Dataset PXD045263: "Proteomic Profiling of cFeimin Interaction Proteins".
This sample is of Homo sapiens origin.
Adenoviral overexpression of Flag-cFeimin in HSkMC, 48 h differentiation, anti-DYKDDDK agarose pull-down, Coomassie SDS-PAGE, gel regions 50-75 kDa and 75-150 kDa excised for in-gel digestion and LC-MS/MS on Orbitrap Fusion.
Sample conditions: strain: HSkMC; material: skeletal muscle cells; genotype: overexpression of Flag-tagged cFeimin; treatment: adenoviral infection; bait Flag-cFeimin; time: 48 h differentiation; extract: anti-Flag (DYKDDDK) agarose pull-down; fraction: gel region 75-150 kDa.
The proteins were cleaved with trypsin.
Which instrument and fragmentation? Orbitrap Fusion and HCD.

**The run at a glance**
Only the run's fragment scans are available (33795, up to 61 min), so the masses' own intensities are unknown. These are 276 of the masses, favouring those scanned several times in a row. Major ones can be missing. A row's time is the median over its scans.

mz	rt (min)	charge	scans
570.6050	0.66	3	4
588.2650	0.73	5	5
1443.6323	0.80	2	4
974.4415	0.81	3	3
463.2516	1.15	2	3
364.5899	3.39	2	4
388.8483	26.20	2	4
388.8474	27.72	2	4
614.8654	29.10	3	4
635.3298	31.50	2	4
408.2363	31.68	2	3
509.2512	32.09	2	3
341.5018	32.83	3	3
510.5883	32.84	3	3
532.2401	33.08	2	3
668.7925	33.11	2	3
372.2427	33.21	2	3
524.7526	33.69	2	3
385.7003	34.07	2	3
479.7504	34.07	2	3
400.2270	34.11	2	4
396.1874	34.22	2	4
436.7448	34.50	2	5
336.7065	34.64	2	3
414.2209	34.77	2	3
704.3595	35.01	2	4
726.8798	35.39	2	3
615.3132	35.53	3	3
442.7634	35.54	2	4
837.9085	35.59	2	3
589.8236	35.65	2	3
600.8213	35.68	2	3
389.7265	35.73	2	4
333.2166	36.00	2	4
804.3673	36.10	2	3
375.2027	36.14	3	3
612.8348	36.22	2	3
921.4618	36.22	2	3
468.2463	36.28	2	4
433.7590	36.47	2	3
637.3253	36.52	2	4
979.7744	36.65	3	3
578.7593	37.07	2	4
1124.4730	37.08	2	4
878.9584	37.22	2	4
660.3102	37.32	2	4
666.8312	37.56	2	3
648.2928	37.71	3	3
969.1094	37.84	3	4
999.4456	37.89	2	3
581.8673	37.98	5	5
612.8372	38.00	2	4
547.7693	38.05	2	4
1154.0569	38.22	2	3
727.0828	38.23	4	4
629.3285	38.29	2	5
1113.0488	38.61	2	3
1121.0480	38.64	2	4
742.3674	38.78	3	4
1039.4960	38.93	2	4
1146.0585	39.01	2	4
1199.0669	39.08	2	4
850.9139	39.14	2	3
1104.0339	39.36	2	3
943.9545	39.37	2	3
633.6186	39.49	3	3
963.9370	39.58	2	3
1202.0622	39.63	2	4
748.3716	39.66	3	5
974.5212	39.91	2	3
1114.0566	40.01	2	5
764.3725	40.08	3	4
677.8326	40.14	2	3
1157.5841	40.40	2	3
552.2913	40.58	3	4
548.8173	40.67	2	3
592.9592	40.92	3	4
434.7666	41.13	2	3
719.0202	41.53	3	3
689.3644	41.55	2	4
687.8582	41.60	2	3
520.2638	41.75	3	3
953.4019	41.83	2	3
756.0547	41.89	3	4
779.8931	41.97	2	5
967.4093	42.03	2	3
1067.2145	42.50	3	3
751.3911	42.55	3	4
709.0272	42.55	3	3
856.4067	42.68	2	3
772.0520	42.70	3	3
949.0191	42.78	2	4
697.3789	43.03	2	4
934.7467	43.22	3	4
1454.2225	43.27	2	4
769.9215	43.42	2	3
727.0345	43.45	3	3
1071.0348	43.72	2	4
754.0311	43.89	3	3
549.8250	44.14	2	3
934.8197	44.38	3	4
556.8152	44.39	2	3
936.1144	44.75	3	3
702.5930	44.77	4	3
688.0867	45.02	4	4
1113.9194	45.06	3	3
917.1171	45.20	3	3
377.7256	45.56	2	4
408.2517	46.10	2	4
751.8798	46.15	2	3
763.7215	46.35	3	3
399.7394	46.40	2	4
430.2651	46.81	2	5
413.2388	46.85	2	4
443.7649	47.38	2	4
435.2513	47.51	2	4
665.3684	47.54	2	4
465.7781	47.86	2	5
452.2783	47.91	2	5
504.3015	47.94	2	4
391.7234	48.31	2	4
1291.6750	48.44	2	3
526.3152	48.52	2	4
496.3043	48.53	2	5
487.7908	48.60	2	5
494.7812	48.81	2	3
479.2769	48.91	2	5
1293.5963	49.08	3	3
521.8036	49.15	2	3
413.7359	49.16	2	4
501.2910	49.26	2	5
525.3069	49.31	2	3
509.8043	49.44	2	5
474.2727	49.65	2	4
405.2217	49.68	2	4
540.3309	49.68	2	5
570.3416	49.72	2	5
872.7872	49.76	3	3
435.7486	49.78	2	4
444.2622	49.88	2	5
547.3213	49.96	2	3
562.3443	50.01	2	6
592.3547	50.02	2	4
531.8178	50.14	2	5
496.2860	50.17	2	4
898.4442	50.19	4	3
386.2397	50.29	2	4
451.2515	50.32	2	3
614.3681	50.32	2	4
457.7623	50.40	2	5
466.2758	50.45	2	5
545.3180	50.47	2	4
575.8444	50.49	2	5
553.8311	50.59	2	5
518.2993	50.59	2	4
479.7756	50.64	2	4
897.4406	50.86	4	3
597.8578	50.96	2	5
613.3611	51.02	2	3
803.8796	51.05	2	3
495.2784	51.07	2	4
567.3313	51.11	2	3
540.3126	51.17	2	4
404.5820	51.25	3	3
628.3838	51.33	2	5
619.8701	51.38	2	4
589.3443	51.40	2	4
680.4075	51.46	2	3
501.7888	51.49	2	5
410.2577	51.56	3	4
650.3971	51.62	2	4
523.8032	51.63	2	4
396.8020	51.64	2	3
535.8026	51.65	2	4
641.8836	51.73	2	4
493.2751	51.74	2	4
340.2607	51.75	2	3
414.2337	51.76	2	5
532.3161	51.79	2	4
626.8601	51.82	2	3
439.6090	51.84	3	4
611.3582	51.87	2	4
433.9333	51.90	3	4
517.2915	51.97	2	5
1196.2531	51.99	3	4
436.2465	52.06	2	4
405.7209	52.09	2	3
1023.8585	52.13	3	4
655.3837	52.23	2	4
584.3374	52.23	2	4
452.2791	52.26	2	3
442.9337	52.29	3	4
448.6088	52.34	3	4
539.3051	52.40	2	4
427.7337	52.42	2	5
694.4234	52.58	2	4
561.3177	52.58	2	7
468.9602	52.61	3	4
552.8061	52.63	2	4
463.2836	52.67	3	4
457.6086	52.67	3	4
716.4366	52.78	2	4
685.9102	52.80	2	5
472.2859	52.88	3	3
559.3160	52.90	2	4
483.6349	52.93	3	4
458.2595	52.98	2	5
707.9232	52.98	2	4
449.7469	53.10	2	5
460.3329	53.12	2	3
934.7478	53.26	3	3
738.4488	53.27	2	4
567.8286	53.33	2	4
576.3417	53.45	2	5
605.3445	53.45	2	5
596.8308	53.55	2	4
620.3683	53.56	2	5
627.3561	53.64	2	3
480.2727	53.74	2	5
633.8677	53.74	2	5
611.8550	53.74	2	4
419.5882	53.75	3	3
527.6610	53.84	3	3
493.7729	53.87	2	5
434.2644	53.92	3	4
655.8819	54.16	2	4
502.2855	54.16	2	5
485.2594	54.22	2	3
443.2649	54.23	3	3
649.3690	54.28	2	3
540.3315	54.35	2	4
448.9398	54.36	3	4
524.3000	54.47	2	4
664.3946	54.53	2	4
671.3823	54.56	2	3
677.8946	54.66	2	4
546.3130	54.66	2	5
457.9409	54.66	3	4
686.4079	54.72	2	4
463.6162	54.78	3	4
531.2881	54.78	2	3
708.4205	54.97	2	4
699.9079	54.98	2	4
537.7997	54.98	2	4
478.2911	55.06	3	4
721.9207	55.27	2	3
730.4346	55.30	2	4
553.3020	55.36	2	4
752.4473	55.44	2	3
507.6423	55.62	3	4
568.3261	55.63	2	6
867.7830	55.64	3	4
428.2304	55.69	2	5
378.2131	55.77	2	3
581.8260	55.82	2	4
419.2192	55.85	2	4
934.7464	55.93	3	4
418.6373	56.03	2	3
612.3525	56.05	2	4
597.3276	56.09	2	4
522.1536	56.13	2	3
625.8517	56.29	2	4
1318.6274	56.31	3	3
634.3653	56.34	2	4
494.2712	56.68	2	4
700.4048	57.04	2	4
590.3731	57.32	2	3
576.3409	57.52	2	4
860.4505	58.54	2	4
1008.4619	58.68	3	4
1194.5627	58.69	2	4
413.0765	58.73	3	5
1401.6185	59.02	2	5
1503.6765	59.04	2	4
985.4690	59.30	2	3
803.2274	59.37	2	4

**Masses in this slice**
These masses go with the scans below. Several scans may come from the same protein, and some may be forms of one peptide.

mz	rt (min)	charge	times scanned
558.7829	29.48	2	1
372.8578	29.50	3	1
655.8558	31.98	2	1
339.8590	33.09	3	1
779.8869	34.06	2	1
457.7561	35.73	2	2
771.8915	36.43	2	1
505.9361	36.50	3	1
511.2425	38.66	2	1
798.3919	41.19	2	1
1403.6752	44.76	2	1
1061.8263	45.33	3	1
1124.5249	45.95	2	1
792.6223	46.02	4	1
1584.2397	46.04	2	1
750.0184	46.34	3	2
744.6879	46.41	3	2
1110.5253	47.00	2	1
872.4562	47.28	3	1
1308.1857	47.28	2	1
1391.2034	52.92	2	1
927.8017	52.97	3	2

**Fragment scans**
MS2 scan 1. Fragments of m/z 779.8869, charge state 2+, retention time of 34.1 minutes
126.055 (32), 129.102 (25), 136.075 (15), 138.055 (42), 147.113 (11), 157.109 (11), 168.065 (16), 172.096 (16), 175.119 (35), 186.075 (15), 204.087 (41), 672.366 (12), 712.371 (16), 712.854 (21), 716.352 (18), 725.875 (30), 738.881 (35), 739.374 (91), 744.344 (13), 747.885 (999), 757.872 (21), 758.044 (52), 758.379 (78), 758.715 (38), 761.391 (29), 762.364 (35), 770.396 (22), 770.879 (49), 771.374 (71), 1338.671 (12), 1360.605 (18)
Putative peptide: not identified

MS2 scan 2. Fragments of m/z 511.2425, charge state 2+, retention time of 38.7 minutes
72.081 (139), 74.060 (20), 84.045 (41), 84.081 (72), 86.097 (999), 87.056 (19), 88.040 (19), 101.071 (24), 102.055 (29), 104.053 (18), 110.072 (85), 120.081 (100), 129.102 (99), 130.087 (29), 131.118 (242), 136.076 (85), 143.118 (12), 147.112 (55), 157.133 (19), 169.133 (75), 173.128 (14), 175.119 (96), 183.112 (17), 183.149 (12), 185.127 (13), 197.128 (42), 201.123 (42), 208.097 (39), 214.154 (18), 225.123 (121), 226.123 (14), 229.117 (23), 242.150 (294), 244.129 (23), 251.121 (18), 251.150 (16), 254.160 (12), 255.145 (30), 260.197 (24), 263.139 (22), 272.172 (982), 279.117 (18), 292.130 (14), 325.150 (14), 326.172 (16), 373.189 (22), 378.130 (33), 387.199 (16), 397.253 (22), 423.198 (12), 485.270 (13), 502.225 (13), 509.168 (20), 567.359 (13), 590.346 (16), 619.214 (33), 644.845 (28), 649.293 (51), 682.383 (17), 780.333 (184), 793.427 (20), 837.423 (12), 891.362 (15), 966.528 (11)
Putative peptide: LQMFDDPR
Confidence: 99%
Peaks accounted for:
84.045 → Imm-Q-NH3
86.097 → Imm-L/I
88.040 → Imm-D
101.071 → Imm-Q
104.053 → Imm-M
120.081 → Imm-F
175.119 → y1
214.154 → a2
225.123 → b2-NH3
242.150 → b2
251.121 → MF-CO internal
254.160 → y2-H2O
255.145 → y2-NH3
272.172 → y2
279.117 → MF internal
325.150 → y5++
373.189 → b3
378.130 → FDD internal
387.199 → y3
502.225 → y4
509.168 → MFDD internal
649.293 → y5
780.333 → y6
891.362 → y7-NH3

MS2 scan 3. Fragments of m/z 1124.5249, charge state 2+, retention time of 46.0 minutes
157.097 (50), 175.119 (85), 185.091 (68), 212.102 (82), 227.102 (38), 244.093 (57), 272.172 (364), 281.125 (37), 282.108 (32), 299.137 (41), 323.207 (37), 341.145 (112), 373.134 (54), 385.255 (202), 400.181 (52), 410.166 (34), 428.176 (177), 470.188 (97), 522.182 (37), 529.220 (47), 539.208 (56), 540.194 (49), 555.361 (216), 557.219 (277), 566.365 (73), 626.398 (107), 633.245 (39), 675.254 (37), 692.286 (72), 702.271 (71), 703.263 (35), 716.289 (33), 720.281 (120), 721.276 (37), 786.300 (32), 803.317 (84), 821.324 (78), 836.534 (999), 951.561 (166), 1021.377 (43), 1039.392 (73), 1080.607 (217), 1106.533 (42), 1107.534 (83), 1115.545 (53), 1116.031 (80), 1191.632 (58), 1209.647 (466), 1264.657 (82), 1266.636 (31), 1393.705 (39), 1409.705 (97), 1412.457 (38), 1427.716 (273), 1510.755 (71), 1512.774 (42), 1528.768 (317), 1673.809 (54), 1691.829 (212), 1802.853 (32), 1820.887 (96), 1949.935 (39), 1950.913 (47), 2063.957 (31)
Putative peptide: SPNEEYTW(+31.99)EEDPLAGIIPR
Confidence: 90%
Peaks accounted for:
157.097 → a2
175.119 → y1
185.091 → b2
212.102 → PN internal
244.093 → NE internal
272.172 → y2
281.125 → b3-H2O
282.108 → b3-NH3
299.137 → b3
341.145 → PNE internal
373.134 → NEE internal
385.255 → y3
400.181 → a4
410.166 → b4-H2O
428.176 → b4
470.188 → PNEE internal
539.208 → b5-H2O
540.194 → b5-NH3
555.361 → y5
557.219 → b5
626.398 → y6
692.286 → a6
702.271 → b6-H2O
703.263 → b6-NH3
720.281 → b6
803.317 → b7-H2O
821.324 → b7
836.534 → y8
951.561 → y9
1039.392 → b8
1080.607 → y10
1191.632 → y11-H2O
1209.647 → y11
1409.705 → y12-H2O
1427.716 → y12
1510.755 → y13-H2O
1528.768 → y13
1673.809 → y14-H2O
1691.829 → y14
1802.853 → y15-H2O
2063.957 → y17

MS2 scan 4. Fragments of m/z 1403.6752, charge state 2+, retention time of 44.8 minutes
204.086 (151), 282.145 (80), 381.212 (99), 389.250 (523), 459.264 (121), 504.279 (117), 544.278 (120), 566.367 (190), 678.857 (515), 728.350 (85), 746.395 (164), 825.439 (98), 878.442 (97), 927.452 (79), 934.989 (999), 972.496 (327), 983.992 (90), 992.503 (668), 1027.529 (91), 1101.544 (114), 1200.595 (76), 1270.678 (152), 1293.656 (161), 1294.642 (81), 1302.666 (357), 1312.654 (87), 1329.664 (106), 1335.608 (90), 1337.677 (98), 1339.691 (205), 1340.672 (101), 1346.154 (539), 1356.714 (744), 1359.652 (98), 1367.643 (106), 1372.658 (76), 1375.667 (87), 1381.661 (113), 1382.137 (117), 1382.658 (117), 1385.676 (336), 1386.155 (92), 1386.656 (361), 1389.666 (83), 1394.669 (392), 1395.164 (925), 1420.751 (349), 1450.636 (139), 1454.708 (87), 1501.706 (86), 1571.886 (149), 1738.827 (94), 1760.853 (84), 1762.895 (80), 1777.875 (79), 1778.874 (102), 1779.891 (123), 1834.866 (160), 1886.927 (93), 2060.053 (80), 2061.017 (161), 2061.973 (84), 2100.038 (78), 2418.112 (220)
Putative peptide: DTSFLGSDDIGNIDVREPELEDLTR
Confidence: 90%
Peaks accounted for:
389.250 → y3
504.279 → y4
746.395 → y6
878.442 → y15++
934.989 → y16++
972.496 → y8
983.992 → y17-NH3++
992.503 → y17++
1101.544 → y9
1335.608 → b13
1339.691 → y11-NH3
1346.154 → y24++
1356.714 → y11
1394.669 → parent-H2O++
1395.164 → parent-NH3++
1450.636 → b14
1454.708 → y12-NH3
1834.866 → b17
2418.112 → b22

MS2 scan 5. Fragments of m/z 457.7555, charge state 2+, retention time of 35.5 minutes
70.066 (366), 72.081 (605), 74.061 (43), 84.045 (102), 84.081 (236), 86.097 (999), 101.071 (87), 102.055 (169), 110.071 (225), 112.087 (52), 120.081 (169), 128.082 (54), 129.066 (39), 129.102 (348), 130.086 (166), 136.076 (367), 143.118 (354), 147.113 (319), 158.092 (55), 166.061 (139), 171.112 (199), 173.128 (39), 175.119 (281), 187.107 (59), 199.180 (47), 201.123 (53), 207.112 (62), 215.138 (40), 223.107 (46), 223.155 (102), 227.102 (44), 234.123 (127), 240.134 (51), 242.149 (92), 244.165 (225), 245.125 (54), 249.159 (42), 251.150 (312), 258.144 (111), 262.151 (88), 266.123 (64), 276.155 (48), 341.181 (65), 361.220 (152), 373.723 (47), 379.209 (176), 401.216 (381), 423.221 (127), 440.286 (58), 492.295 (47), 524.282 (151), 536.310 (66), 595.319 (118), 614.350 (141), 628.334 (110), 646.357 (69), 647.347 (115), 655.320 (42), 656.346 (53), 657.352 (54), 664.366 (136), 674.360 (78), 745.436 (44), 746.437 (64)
Putative peptide: LHQIFEK
Confidence: 99%
Peaks accounted for:
84.045 → Imm-E-H2O
84.081 → Imm-K-NH3
86.097 → Imm-L/I
101.071 → Imm-Q
102.055 → Imm-E
110.071 → Imm-H
120.081 → Imm-F
129.102 → y1-H2O
130.086 → y1-NH3
147.113 → y1
223.155 → a2
251.150 → b2
258.144 → y2-H2O
276.155 → y2
379.209 → b3
401.216 → y6++
423.221 → y3
492.295 → b4
536.310 → y4
646.357 → y5-H2O
664.366 → y5

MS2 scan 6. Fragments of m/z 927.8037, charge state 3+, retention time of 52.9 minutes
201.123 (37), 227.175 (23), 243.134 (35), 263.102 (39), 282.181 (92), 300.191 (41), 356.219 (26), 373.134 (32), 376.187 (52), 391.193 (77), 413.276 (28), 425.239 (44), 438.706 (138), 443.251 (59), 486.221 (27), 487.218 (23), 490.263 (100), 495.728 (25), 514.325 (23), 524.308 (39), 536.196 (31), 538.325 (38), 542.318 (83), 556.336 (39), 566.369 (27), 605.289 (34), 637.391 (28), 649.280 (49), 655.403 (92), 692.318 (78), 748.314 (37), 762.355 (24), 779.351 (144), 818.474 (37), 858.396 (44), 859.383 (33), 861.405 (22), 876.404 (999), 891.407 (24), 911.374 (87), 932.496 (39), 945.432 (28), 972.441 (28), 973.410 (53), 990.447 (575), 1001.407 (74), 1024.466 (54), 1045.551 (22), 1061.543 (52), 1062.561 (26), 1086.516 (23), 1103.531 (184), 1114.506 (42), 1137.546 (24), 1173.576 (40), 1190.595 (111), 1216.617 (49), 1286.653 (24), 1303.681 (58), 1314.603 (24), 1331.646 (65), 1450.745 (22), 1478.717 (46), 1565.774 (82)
Putative peptide: VSLLEIYNEELFDLLNPSSDVSER
Confidence: 99%
Peaks accounted for:
201.123 → SL internal
227.175 → LL internal
243.134 → LE internal
263.102 → FD internal
282.181 → b3-H2O
300.191 → b3
356.219 → LLE internal
373.134 → NEE internal
376.187 → LFD internal
391.193 → y3
413.276 → b4
438.706 → y8++
443.251 → SLLE internal
486.221 → NEEL internal
487.218 → y9-NH3++
490.263 → y4
495.728 → y9++
514.325 → a5
524.308 → b5-H2O
536.196 → YNEE internal
542.318 → b5
605.289 → y5
637.391 → b6-H2O
655.403 → b6
692.318 → y6
779.351 → y7
818.474 → b7
858.396 → y8-H2O
859.383 → y8-NH3
876.404 → y8
972.441 → y9-H2O
990.447 → y9
1061.543 → b9
1086.516 → y10-NH3
1103.531 → y10
1173.576 → b10-NH3
1190.595 → b10
1216.617 → y11
1286.653 → b11-NH3
1303.681 → b11
1331.646 → y12
1450.745 → b12
1478.717 → y13
1565.774 → b13

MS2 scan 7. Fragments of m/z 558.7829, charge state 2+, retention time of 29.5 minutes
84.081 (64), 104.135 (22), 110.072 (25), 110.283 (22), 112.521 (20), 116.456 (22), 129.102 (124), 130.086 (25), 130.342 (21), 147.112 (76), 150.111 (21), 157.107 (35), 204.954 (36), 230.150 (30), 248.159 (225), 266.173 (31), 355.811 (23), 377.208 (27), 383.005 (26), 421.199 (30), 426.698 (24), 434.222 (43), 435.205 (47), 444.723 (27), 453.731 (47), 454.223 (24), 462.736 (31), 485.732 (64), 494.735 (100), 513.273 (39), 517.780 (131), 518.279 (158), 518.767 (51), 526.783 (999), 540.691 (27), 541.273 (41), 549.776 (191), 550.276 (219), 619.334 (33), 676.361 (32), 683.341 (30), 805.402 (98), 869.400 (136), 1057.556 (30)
Putative peptide: RHM(+15.99)NKGETK
Confidence: 99%
Peaks accounted for:
84.081 → Imm-K-NH3
110.072 → Imm-H
129.102 → y1-H2O
130.086 → y1-NH3
147.112 → y1
230.150 → y2-H2O
248.159 → y2
266.173 → a2
377.208 → y3
426.698 → b7-NH3++
434.222 → y4
435.205 → b7++
485.732 → b8++
526.783 → parent-CH4SO++
549.776 → parent-H2O++
550.276 → parent-NH3++
676.361 → y6
683.341 → b5
805.402 → b7-CH4SO
869.400 → b7

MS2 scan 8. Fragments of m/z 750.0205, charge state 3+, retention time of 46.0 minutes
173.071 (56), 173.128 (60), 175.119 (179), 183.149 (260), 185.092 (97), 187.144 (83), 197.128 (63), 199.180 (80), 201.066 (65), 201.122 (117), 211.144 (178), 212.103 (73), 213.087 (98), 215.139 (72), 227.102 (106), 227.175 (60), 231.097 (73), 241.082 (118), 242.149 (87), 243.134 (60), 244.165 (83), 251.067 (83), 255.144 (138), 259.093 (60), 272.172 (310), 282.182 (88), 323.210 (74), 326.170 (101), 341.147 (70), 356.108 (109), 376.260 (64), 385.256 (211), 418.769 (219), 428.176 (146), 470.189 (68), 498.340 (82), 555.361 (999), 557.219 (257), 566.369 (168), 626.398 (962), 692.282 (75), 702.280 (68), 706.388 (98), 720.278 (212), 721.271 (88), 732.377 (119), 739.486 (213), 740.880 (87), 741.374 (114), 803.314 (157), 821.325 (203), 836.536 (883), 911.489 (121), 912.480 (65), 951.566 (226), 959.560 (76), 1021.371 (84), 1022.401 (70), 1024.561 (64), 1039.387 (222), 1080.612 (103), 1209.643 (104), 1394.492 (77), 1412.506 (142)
The same neutral mass as scan 3, in a different charge state and at about the same time. Recurring here: scan 3's y2, y3, y5, y6, y8, y9, y10 and y11.
Putative peptide: SPNEEYTW(+31.99)EEDPLAGIIPR
Confidence: 90%
Peaks accounted for:
175.119 → y1
183.149 → PL-CO internal
185.092 → b2
199.180 → II-CO internal
211.144 → PL internal
212.103 → PN internal
213.087 → DP internal
227.175 → II internal
231.097 → EE-CO internal
241.082 → EE-H2O internal
242.149 → LAG internal
255.144 → y2-NH3
259.093 → EE internal
272.172 → y2
282.182 → PLA internal
326.170 → DPL internal
341.147 → PNE internal
385.256 → y3
418.769 → y8++
428.176 → b4
470.189 → PNEE internal
498.340 → y4
555.361 → y5
557.219 → b5
626.398 → y6
702.280 → b6-H2O
720.278 → b6
739.486 → y7
803.314 → b7-H2O
821.325 → b7
836.536 → y8
951.566 → y9
1021.371 → b8-H2O
1039.387 → b8
1080.612 → y10
1209.643 → y11
1394.492 → b11-H2O
1412.506 → b11

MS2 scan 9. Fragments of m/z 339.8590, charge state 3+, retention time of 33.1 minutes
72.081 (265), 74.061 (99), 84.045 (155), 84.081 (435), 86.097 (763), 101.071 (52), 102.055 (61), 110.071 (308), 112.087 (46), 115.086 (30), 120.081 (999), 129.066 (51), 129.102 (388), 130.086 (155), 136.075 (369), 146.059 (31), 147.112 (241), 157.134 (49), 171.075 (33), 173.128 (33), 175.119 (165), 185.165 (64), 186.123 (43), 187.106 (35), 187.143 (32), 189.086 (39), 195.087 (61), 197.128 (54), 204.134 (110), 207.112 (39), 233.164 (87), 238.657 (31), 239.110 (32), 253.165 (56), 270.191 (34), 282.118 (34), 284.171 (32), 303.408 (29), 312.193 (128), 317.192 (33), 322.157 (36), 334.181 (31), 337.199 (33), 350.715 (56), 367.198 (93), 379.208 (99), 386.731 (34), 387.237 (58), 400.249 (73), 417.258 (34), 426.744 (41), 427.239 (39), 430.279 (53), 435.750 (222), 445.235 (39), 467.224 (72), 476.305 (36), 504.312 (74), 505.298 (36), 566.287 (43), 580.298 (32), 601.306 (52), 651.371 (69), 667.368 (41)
Putative peptide: FLRPHYGK
Confidence: 99%
Peaks accounted for:
74.061 → y1++
84.081 → Imm-K-NH3
86.097 → Imm-L/I
110.071 → Imm-H
112.087 → Imm-R-NH3
120.081 → Imm-F
129.102 → y1-H2O
130.086 → y1-NH3
136.075 → Imm-Y
147.112 → y1
186.123 → y2-H2O
187.106 → y2-NH3
204.134 → y2
233.164 → a2
270.191 → LR internal
334.181 → parent-NH3+++
367.198 → y3
379.208 → y6++
417.258 → b3
427.239 → y7-NH3++
435.750 → y7++
601.306 → y5
651.371 → b5

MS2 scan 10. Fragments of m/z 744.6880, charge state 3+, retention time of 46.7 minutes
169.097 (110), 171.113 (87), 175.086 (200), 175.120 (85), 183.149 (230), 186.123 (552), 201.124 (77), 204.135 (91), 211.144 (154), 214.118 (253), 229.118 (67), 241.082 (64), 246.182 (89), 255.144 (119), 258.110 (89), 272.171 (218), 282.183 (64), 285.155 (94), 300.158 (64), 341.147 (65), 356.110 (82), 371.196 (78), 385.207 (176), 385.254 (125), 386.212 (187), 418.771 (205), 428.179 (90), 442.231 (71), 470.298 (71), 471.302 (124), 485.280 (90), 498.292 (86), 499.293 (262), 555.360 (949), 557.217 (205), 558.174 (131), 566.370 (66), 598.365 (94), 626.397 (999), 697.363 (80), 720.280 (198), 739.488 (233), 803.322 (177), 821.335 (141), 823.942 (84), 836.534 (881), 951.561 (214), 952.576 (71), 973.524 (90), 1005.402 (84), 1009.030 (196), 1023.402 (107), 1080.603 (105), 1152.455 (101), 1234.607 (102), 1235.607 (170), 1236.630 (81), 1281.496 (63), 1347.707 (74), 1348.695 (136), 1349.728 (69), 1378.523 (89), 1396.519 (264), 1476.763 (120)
Relative to scan 3, this peptide measures about 15.99 Da lighter. The peaks in common include scan 3's y1, y2, y3, y5, y6, y8, y9 and y10. Shifted by that mass: that scan's b8 to 1023.402.
Putative peptide: SPNEEYTW(+15.99)EEDPLAGIIPR
Confidence: 90%
Peaks accounted for:
171.113 → GI internal
175.120 → y1
183.149 → PL-CO internal
211.144 → PL internal
255.144 → y2-NH3
272.171 → y2
282.183 → PLA internal
341.147 → PNE internal
385.254 → y3
418.771 → y8++
428.179 → b4
555.360 → y5
557.217 → b5
626.397 → y6
697.363 → y12-H2O++
720.280 → b6
739.488 → y7
803.322 → b7-H2O
821.335 → b7
836.534 → y8
951.561 → y9
1005.402 → b8-H2O
1023.402 → b8
1080.603 → y10
1152.455 → b9
1281.496 → b10
1378.523 → b11-H2O
1396.519 → b11

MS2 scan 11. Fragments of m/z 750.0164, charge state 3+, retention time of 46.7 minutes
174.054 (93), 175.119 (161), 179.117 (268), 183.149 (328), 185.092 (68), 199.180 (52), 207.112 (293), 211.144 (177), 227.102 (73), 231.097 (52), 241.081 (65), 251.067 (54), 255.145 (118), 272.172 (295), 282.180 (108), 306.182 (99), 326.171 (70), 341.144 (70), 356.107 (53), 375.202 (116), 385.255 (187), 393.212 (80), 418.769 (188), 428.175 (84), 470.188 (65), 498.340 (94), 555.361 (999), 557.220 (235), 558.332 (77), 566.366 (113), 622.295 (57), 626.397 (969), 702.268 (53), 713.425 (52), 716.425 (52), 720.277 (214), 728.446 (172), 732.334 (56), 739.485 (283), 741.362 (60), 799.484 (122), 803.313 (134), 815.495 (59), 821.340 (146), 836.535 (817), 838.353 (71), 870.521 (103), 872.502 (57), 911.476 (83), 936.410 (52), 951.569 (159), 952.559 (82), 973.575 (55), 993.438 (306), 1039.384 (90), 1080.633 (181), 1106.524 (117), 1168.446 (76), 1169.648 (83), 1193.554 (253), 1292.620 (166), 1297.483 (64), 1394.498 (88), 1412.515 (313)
Same neutral mass as scan 3, in a different charge state. Shared peaks include scan 3's b7, y1, y2, y3, y5, y6, y8 and y9.
Putative peptide: SPNEEYTW(+31.99)EEDPLAGIIPR
Confidence: 90%
Peaks accounted for:
175.119 → y1
183.149 → PL-CO internal
185.092 → b2
211.144 → PL internal
255.145 → y2-NH3
272.172 → y2
282.180 → PLA internal
326.171 → DPL internal
341.144 → PNE internal
385.255 → y3
418.769 → y8++
428.175 → b4
470.188 → PNEE internal
498.340 → y4
555.361 → y5
557.220 → b5
626.397 → y6
702.268 → b6-H2O
720.277 → b6
739.485 → y7
803.313 → b7-H2O
821.340 → b7
836.535 → y8
951.569 → y9
1168.446 → b9
1297.483 → b10
1394.498 → b11-H2O
1412.515 → b11

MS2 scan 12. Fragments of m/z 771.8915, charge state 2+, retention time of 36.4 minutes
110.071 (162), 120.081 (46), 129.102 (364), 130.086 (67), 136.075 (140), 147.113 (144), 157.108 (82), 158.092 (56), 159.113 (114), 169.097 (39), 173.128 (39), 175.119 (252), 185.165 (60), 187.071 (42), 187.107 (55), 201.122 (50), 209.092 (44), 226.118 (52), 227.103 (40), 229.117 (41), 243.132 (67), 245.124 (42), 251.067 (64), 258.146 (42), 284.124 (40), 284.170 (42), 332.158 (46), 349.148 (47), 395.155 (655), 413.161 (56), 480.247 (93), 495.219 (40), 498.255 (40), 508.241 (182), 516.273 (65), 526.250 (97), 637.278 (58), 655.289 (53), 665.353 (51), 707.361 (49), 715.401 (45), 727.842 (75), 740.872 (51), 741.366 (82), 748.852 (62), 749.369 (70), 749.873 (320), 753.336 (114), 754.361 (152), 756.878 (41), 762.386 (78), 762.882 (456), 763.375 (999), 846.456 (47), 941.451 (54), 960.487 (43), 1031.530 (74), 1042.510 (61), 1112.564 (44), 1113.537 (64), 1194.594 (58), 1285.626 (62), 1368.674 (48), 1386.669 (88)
Putative peptide: RTTAATLMNAYSSR
Confidence: 99%
Peaks accounted for:
136.075 → Imm-Y
157.108 → y1-H2O
158.092 → y1-NH3
175.119 → y1
245.124 → y2-NH3
332.158 → y3-NH3
495.219 → y4-NH3
516.273 → b10++
715.401 → b7
762.882 → parent-H2O++
763.375 → parent-NH3++
846.456 → b8
941.451 → y8
960.487 → b9
1031.530 → b10
1042.510 → y9
1113.537 → y10
1194.594 → b11
1285.626 → y12
1368.674 → b13
1386.669 → y13

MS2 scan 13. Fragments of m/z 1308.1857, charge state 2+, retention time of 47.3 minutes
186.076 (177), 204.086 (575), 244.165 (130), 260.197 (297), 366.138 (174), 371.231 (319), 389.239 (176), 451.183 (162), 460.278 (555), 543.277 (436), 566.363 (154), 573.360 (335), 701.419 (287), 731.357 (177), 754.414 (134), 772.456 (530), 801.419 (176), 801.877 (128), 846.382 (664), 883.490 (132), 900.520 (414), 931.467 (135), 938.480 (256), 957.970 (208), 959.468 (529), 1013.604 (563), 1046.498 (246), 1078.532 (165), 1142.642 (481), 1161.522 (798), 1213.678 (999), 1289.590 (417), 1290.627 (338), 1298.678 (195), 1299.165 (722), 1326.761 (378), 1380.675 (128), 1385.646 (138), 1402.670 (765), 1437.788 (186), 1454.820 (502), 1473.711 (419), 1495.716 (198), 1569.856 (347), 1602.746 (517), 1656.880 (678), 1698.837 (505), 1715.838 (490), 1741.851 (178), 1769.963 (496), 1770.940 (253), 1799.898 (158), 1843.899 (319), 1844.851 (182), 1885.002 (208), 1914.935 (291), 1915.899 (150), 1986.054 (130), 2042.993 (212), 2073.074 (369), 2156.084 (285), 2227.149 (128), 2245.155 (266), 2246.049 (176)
Putative peptide: KLEGDSTDLSDQIAELQAQIAELK
Confidence: 99%
Peaks accounted for:
260.197 → y2
371.231 → b3
389.239 → y3
460.278 → y4
543.277 → b5
573.360 → y5
701.419 → y6
731.357 → b7
772.456 → y7
801.877 → b15++
846.382 → b8
883.490 → y8-NH3
900.520 → y8
957.970 → b18++
959.468 → b9
1013.604 → y9
1046.498 → b10
1078.532 → b20++
1142.642 → y10
1161.522 → b11
1213.678 → y11
1289.590 → b12
1299.165 → parent-H2O++
1326.761 → y12
1385.646 → b13-NH3
1402.670 → b13
1437.788 → y13-NH3
1454.820 → y13
1473.711 → b14
1569.856 → y14
1602.746 → b15
1656.880 → y15
1715.838 → b16
1769.963 → y16
1843.899 → b17
1885.002 → y17
1914.935 → b18
1986.054 → y18
2042.993 → b19
2073.074 → y19
2156.084 → b20

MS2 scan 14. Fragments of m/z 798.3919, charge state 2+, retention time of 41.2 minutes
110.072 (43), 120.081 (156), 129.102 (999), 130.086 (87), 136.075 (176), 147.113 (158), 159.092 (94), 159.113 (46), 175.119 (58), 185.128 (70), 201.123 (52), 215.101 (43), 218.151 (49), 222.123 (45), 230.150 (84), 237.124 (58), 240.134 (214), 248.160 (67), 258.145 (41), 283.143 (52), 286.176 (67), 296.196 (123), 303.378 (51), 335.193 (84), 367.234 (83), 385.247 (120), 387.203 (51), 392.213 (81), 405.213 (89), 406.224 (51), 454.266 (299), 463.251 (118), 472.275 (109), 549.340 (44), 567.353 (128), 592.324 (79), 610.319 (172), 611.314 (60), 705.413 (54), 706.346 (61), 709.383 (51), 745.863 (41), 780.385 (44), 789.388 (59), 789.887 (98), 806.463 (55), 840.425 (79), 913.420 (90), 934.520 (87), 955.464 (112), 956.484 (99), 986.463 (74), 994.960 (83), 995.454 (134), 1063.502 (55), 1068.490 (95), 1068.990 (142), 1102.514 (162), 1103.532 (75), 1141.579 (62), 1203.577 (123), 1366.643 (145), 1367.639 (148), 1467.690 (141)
Putative peptide: KTYTFDMVFGASTK
Confidence: 99%
Peaks accounted for:
120.081 → Imm-F
129.102 → y1-H2O
130.086 → y1-NH3
136.075 → Imm-Y
147.113 → y1
230.150 → b2
248.160 → y2
335.193 → y3
406.224 → y4
463.251 → y5
610.319 → y6
709.383 → y7
789.388 → parent-H2O++
789.887 → parent-NH3++
840.425 → y8
955.464 → y9
986.463 → b8
1102.514 → y10
1203.577 → y11
1366.643 → y12
1367.639 → y12 isotope
1467.690 → y13

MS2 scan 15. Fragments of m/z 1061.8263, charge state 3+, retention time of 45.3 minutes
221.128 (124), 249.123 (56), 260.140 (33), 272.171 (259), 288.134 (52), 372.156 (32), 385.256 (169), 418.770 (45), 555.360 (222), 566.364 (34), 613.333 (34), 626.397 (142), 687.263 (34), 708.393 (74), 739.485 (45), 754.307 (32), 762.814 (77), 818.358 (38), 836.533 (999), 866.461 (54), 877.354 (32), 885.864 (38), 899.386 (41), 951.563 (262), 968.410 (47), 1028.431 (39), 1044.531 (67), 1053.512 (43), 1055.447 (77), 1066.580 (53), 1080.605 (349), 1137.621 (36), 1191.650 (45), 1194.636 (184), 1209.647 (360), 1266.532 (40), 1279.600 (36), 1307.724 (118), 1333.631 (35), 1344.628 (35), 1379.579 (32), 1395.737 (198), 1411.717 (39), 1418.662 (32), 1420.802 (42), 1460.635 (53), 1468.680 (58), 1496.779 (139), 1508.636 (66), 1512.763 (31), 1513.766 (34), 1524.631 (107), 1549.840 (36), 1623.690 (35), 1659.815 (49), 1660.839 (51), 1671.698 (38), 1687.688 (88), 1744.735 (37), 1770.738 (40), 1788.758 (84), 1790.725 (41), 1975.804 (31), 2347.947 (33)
Against scan 10, this peptide measures about 951.41 Da heavier. Recurring here: scan 10's y3, y5, y6, y7, y8, y8++, y9 and y10. Shifted by that mass: scan 10's b11 to 2347.947 (b19 here).
Putative peptide: TFTM(+15.99)EGERSPNEEYTWEEDPLAGIIPR
Confidence: 99%
Peaks accounted for:
221.128 → a2
249.123 → b2
260.140 → TW-CO internal
272.171 → y2
288.134 → TW internal
385.256 → y3
418.770 → y8++
555.360 → y5
626.397 → y6
739.485 → y7
754.307 → b13-NH3++
762.814 → b13++
836.533 → y8
885.864 → b15-H2O++
951.563 → y9
968.410 → b8
1055.447 → b9
1080.605 → y10
1191.650 → y11-H2O
1209.647 → y11
1266.532 → b11
1279.600 → y22++
1395.737 → y12
1460.635 → b13-CH4SO
1496.779 → y13
1524.631 → b13
1623.690 → b14-CH4SO
1659.815 → y14
1687.688 → b14
1770.738 → b15-H2O
1788.758 → b15
2347.947 → b19

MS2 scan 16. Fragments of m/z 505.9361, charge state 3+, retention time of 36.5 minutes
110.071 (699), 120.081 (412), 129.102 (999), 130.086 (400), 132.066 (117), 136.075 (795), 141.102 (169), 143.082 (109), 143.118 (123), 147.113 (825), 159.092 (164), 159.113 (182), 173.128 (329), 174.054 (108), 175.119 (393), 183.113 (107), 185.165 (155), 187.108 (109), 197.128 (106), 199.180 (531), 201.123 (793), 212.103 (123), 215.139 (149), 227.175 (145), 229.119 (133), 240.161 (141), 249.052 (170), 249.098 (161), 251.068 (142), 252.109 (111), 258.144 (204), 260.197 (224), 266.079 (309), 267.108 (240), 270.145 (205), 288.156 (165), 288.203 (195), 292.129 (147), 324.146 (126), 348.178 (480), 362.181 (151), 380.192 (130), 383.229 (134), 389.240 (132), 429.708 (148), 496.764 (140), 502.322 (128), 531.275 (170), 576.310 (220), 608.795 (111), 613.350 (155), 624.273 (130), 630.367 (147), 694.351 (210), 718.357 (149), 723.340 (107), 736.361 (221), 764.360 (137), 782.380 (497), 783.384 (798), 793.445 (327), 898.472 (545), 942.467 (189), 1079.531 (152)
Putative peptide: HNKDEVYQILEK
Confidence: 99%
Peaks accounted for:
110.071 → Imm-H
129.102 → y1-H2O
130.086 → y1-NH3
136.075 → Imm-Y
147.113 → y1
252.109 → b2
258.144 → y2-H2O
389.240 → y3
502.322 → y4
613.350 → y5-NH3
624.273 → b5
723.340 → b6
793.445 → y6

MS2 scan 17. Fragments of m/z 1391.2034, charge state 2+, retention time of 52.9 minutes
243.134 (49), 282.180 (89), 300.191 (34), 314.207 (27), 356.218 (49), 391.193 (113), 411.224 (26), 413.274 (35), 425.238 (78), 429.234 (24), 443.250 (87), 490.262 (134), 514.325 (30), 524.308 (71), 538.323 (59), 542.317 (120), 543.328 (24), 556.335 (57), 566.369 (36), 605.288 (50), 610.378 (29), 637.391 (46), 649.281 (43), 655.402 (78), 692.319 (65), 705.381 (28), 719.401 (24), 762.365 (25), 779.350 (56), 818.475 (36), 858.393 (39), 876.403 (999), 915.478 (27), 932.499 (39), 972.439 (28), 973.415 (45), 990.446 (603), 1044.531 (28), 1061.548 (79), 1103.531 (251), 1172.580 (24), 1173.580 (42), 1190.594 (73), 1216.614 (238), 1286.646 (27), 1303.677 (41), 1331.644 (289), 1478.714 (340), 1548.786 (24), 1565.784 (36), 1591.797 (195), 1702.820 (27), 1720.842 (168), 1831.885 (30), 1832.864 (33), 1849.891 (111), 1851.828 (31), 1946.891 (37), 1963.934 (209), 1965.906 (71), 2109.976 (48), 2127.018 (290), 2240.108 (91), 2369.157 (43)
Same neutral mass as scan 6, at another charge and at about the same time. The peaks in common include scan 6's y6, y7, y8, y9, y10, y11, y12 and y13.
Putative peptide: VSLLEIYNEELFDLLNPSSDVSER
Confidence: 99%
Peaks accounted for:
243.134 → LE internal
282.180 → b3-H2O
300.191 → b3
314.207 → SLL internal
356.218 → LLE internal
391.193 → y3
413.274 → b4
443.250 → SLLE internal
490.262 → y4
514.325 → a5
524.308 → b5-H2O
542.317 → b5
605.288 → y5
637.391 → b6-H2O
655.402 → b6
692.319 → y6
779.350 → y7
818.475 → b7
858.393 → y8-H2O
876.403 → y8
915.478 → b8-NH3
932.499 → b8
972.439 → y9-H2O
973.415 → y9-NH3
990.446 → y9
1044.531 → b9-NH3
1061.548 → b9
1103.531 → y10
1172.580 → b10-H2O
1173.580 → b10-NH3
1190.594 → b10
1216.614 → y11
1286.646 → b11-NH3
1303.677 → b11
1331.644 → y12
1478.714 → y13
1565.784 → b13
1591.797 → y14
1702.820 → y15-H2O
1720.842 → y15
1831.885 → y16-H2O
1832.864 → y16-NH3
1849.891 → y16
1946.891 → y17-NH3
1963.934 → y17
2109.976 → y18-NH3

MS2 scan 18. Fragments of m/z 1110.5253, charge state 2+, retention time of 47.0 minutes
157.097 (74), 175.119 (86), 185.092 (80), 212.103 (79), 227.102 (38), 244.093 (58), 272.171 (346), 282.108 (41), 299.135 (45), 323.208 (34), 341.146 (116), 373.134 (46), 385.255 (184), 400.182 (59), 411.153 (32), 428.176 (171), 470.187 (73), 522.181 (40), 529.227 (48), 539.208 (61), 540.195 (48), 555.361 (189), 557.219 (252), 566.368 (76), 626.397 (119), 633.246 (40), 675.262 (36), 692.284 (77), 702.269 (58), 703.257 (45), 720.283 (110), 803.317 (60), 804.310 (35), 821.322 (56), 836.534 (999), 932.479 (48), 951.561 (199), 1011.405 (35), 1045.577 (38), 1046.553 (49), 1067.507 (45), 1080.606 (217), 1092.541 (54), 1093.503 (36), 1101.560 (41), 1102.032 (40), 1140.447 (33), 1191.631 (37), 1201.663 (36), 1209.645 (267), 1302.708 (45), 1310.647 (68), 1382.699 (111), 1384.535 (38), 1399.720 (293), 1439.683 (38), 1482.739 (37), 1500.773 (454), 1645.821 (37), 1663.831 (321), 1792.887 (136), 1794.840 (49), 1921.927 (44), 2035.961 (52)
Against scan 10, this peptide measures about 12.01 Da lighter. Recurring here: that scan's y1, y2, y3, y5, y6, y8, y9 and y10. Moved by the same mass: that scan's b8 to 1011.405, b9 to 1140.447.
Putative peptide: SPNEEYTW(+3.99)EEDPLAGIIPR
Confidence: 90%
Peaks accounted for:
157.097 → a2
175.119 → y1
185.092 → b2
212.103 → PN internal
244.093 → NE internal
272.171 → y2
282.108 → b3-NH3
299.135 → b3
341.146 → PNE internal
373.134 → NEE internal
385.255 → y3
400.182 → a4
411.153 → b4-NH3
428.176 → b4
470.187 → PNEE internal
529.227 → a5
539.208 → b5-H2O
540.195 → b5-NH3
555.361 → y5
557.219 → b5
626.397 → y6
633.246 → PNEEY internal
692.284 → a6
702.269 → b6-H2O
703.257 → b6-NH3
720.283 → b6
803.317 → b7-H2O
804.310 → b7-NH3
836.534 → y8
951.561 → y9
1011.405 → b8
1080.606 → y10
1140.447 → b9
1191.631 → y11-H2O
1209.645 → y11
1382.699 → y12-NH3
1399.720 → y12
1500.773 → y13
1645.821 → y14-H2O
1663.831 → y14
1792.887 → y15
1921.927 → y16
2035.961 → y17

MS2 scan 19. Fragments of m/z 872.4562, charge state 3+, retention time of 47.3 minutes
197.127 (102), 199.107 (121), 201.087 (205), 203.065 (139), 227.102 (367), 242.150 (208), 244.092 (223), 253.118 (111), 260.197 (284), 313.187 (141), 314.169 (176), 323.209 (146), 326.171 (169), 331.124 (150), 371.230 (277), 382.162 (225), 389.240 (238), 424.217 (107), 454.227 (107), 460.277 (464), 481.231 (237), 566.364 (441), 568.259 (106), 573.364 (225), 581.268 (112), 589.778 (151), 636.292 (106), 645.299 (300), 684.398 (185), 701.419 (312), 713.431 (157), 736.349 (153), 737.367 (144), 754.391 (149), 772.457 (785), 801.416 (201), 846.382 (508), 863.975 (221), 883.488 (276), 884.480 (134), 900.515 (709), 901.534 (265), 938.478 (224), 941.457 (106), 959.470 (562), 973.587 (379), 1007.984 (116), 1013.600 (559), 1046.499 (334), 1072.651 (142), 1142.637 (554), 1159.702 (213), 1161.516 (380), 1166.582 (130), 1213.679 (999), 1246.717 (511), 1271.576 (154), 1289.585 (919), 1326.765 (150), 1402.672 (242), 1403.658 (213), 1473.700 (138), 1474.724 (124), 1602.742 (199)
Same neutral mass as scan 13, at another charge and at about the same time. Recurring here: scan 13's y5, y6, y7, y8, y9, y10, y11 and y12.
Putative peptide: KLEGDSTDLSDQIAELQAQIAELK
Confidence: 99%
Peaks accounted for:
201.087 → AE internal
203.065 → DS internal
242.150 → QI internal
244.092 → DQ internal
260.197 → y2
313.187 → QIA internal
314.169 → IAE internal
331.124 → SDQ internal
371.230 → b3
389.240 → y3
460.277 → y4
573.364 → y5
581.268 → b11++
636.292 → b12-H2O++
645.299 → b12++
684.398 → y6-NH3
701.419 → y6
737.367 → b14++
772.457 → y7
846.382 → b8
883.488 → y8-NH3
900.515 → y8
941.457 → b9-H2O
959.470 → b9
1013.600 → y9
1046.499 → b10
1142.637 → y10
1161.516 → b11
1213.679 → y11
1271.576 → b12-H2O
1289.585 → b12
1326.765 → y12
1402.672 → b13
1473.700 → b14
1602.742 → b15

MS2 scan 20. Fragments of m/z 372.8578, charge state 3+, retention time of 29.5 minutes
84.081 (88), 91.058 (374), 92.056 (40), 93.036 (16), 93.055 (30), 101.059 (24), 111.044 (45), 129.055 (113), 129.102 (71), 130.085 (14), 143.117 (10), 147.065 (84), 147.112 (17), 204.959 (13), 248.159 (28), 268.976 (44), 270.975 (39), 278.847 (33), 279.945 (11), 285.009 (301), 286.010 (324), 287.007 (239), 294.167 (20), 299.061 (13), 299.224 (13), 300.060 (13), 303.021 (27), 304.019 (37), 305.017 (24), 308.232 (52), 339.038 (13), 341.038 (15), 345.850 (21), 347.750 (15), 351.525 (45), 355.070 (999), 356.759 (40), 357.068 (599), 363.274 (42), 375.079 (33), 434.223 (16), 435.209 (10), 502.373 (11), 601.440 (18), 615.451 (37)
Same neutral mass as scan 7, at another charge and at about the same time. The peaks in common include that scan's b7++, y1, y2 and y4.
Putative peptide: RHM(+15.99)NKGETK
Confidence: 90%
Peaks accounted for:
84.081 → Imm-K-NH3
129.102 → y1-H2O
130.085 → y1-NH3
147.112 → y1
248.159 → y2
294.167 → b2
351.525 → parent-CH4SO+++
434.223 → y4
435.209 → b7++

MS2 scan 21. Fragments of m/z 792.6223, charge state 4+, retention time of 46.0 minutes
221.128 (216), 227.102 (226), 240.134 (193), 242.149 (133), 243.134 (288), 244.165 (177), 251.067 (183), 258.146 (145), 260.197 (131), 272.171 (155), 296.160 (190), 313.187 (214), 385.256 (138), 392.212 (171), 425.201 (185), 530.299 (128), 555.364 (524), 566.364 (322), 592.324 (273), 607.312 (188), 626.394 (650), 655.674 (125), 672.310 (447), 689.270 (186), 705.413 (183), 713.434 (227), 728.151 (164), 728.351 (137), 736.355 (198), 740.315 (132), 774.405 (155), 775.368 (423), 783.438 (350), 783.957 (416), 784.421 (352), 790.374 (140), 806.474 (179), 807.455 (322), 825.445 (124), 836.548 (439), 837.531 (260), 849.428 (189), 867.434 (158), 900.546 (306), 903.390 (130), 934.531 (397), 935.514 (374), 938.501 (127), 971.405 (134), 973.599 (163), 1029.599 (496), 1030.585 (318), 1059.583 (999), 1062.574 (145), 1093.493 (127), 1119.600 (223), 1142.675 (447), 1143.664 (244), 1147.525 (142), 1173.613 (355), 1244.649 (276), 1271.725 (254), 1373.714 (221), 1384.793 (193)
Against scan 15, this peptide measures about 16.00 Da lighter. The peaks in common include that scan's y2, y3, y5, y6 and y8.
Putative peptide: TFTMEGERSPNEEYTWEEDPLAGIIPR
Confidence: 60%
Also possible: something else 40%
Peaks accounted for:
221.128 → a2
272.171 → y2
385.256 → y3
555.364 → y5
626.394 → y6
836.548 → y8
934.531 → y9-NH3
971.405 → b16-NH3++
1062.574 → y10-H2O

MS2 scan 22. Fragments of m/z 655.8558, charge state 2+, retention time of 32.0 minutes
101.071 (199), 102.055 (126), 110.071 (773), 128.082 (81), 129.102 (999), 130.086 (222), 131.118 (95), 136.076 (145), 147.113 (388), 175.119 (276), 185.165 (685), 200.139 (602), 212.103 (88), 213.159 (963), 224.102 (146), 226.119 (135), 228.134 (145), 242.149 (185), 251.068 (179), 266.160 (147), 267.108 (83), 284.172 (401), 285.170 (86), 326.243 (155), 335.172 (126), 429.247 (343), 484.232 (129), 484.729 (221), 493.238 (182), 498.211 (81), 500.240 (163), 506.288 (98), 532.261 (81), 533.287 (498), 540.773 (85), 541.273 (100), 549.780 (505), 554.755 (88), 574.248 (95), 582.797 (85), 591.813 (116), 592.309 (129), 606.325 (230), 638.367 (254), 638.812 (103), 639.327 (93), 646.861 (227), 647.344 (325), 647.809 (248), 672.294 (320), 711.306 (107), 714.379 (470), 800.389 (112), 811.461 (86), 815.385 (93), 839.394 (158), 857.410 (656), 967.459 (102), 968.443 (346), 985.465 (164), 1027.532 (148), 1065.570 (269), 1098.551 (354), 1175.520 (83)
Putative peptide: VLLQGKGDSEHK
Confidence: 99%
Peaks accounted for:
101.071 → Imm-Q
102.055 → Imm-E
110.071 → Imm-H
129.102 → y1-H2O
130.086 → y1-NH3
147.113 → y1
185.165 → a2
213.159 → b2
242.149 → LQ internal
266.160 → y2-H2O
267.108 → EH internal
284.172 → y2
326.243 → b3
484.232 → y9-H2O++
484.729 → y9-NH3++
493.238 → y9++
500.240 → y4
540.773 → y10-H2O++
541.273 → y10-H2O++ isotope
549.780 → y10++
606.325 → y11++
647.344 → parent-NH3++
672.294 → y6
800.389 → y7
811.461 → b8
839.394 → y8-H2O
857.410 → y8
967.459 → y9-H2O
968.443 → y9-NH3
985.465 → y9
1027.532 → b10
1098.551 → y10

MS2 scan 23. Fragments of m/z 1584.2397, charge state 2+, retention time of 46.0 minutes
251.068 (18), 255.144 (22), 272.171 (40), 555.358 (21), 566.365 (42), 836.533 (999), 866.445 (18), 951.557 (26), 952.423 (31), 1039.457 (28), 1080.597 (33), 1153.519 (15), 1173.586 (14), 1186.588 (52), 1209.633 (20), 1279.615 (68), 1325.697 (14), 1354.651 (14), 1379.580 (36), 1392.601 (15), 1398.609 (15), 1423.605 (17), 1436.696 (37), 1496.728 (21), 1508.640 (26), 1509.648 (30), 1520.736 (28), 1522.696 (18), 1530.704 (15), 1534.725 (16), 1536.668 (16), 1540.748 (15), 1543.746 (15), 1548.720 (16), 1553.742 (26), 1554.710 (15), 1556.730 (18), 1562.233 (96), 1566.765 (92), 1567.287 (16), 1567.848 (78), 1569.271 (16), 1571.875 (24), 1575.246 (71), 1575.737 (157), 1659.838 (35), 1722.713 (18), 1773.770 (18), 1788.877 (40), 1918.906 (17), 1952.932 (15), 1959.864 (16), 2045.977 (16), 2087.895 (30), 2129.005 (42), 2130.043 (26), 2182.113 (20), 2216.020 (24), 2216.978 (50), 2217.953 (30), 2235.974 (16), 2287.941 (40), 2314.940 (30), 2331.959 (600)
Compared with scan 15, this peptide measures about 15.99 Da lighter. Shared peaks include that scan's y2, y5, y8, y9, y10, y11, y14 and y22++. Shifted by that mass: scan 15's b8 to 952.423, b9 to 1039.457, b13 to 1508.640, b19 to 2331.959.
Putative peptide: TFTMEGERSPNEEYTWEEDPLAGIIPR
Confidence: 90%
Peaks accounted for:
255.144 → y2-NH3
272.171 → y2
555.358 → y5
836.533 → y8
951.557 → y9
952.423 → b8
1039.457 → b9
1080.597 → y10
1186.588 → y20++
1209.633 → y11
1279.615 → y22++
1379.580 → b12
1508.640 → b13
1509.648 → b13 isotope
1575.246 → parent-H2O++
1575.737 → parent-NH3++
1659.838 → y14
1788.877 → y15
2087.895 → b17
2129.005 → y18
2216.020 → y19
2314.940 → b19-NH3
2331.959 → b19

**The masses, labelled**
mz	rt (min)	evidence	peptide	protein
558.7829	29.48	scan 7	RHM(+15.99)NKGETK	TRMT1L
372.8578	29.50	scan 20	RHM(+15.99)NKGETK	TRMT1L
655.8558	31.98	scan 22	VLLQGKGDSEHK	MYH9
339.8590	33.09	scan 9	FLRPHYGK	PSMD2
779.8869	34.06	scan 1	not assigned	-
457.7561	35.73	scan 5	LHQIFEK	KIF11 (or a close relative)
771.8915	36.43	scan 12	RTTAATLMNAYSSR	KIF11
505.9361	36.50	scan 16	HNKDEVYQILEK	KIF11
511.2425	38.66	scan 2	LQMFDDPR	KIF11
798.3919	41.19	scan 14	KTYTFDMVFGASTK	KIF11
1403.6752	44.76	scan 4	DTSFLGSDDIGNIDVREPELEDLTR	RANBP2
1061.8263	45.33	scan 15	TFTM(+15.99)EGERSPNEEYTWEEDPLAGIIPR	KIF11
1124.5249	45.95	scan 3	SPNEEYTW(+31.99)EEDPLAGIIPR	KIF11
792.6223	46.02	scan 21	TFTMEGERSPNEEYTWEEDPLAGIIPR (uncertain)	KIF11, if the peptide is right
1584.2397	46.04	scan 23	TFTMEGERSPNEEYTWEEDPLAGIIPR	KIF11
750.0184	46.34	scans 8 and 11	SPNEEYTW(+31.99)EEDPLAGIIPR	KIF11
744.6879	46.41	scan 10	SPNEEYTW(+15.99)EEDPLAGIIPR	KIF11
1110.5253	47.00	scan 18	SPNEEYTW(+3.99)EEDPLAGIIPR	KIF11
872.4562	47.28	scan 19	KLEGDSTDLSDQIAELQAQIAELK	MYH9
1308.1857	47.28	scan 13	KLEGDSTDLSDQIAELQAQIAELK	MYH9
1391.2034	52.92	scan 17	VSLLEIYNEELFDLLNPSSDVSER	KIF11
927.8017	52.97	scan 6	VSLLEIYNEELFDLLNPSSDVSER	KIF11

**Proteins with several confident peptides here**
- Scans 2, 3, 5, 6, 8, 10, 11, 12, 14, 15, 16, 17, 18 and 23: 8 peptides of Kinesin-like protein KIF11 (KIF11, P52732). These scans cover residues 64-77, 112-138, 140-146, 158-189, 205-216 and 221-234 of its 1056 residues. 1 of the peptides could also come from a close relative. Scan 21 may belong here too.
- Scans 13, 19 and 22: 2 peptides of Myosin-9 (MYH9, P35579). These scans cover residues 1052-1075 and 1235-1246 of its 1960 residues.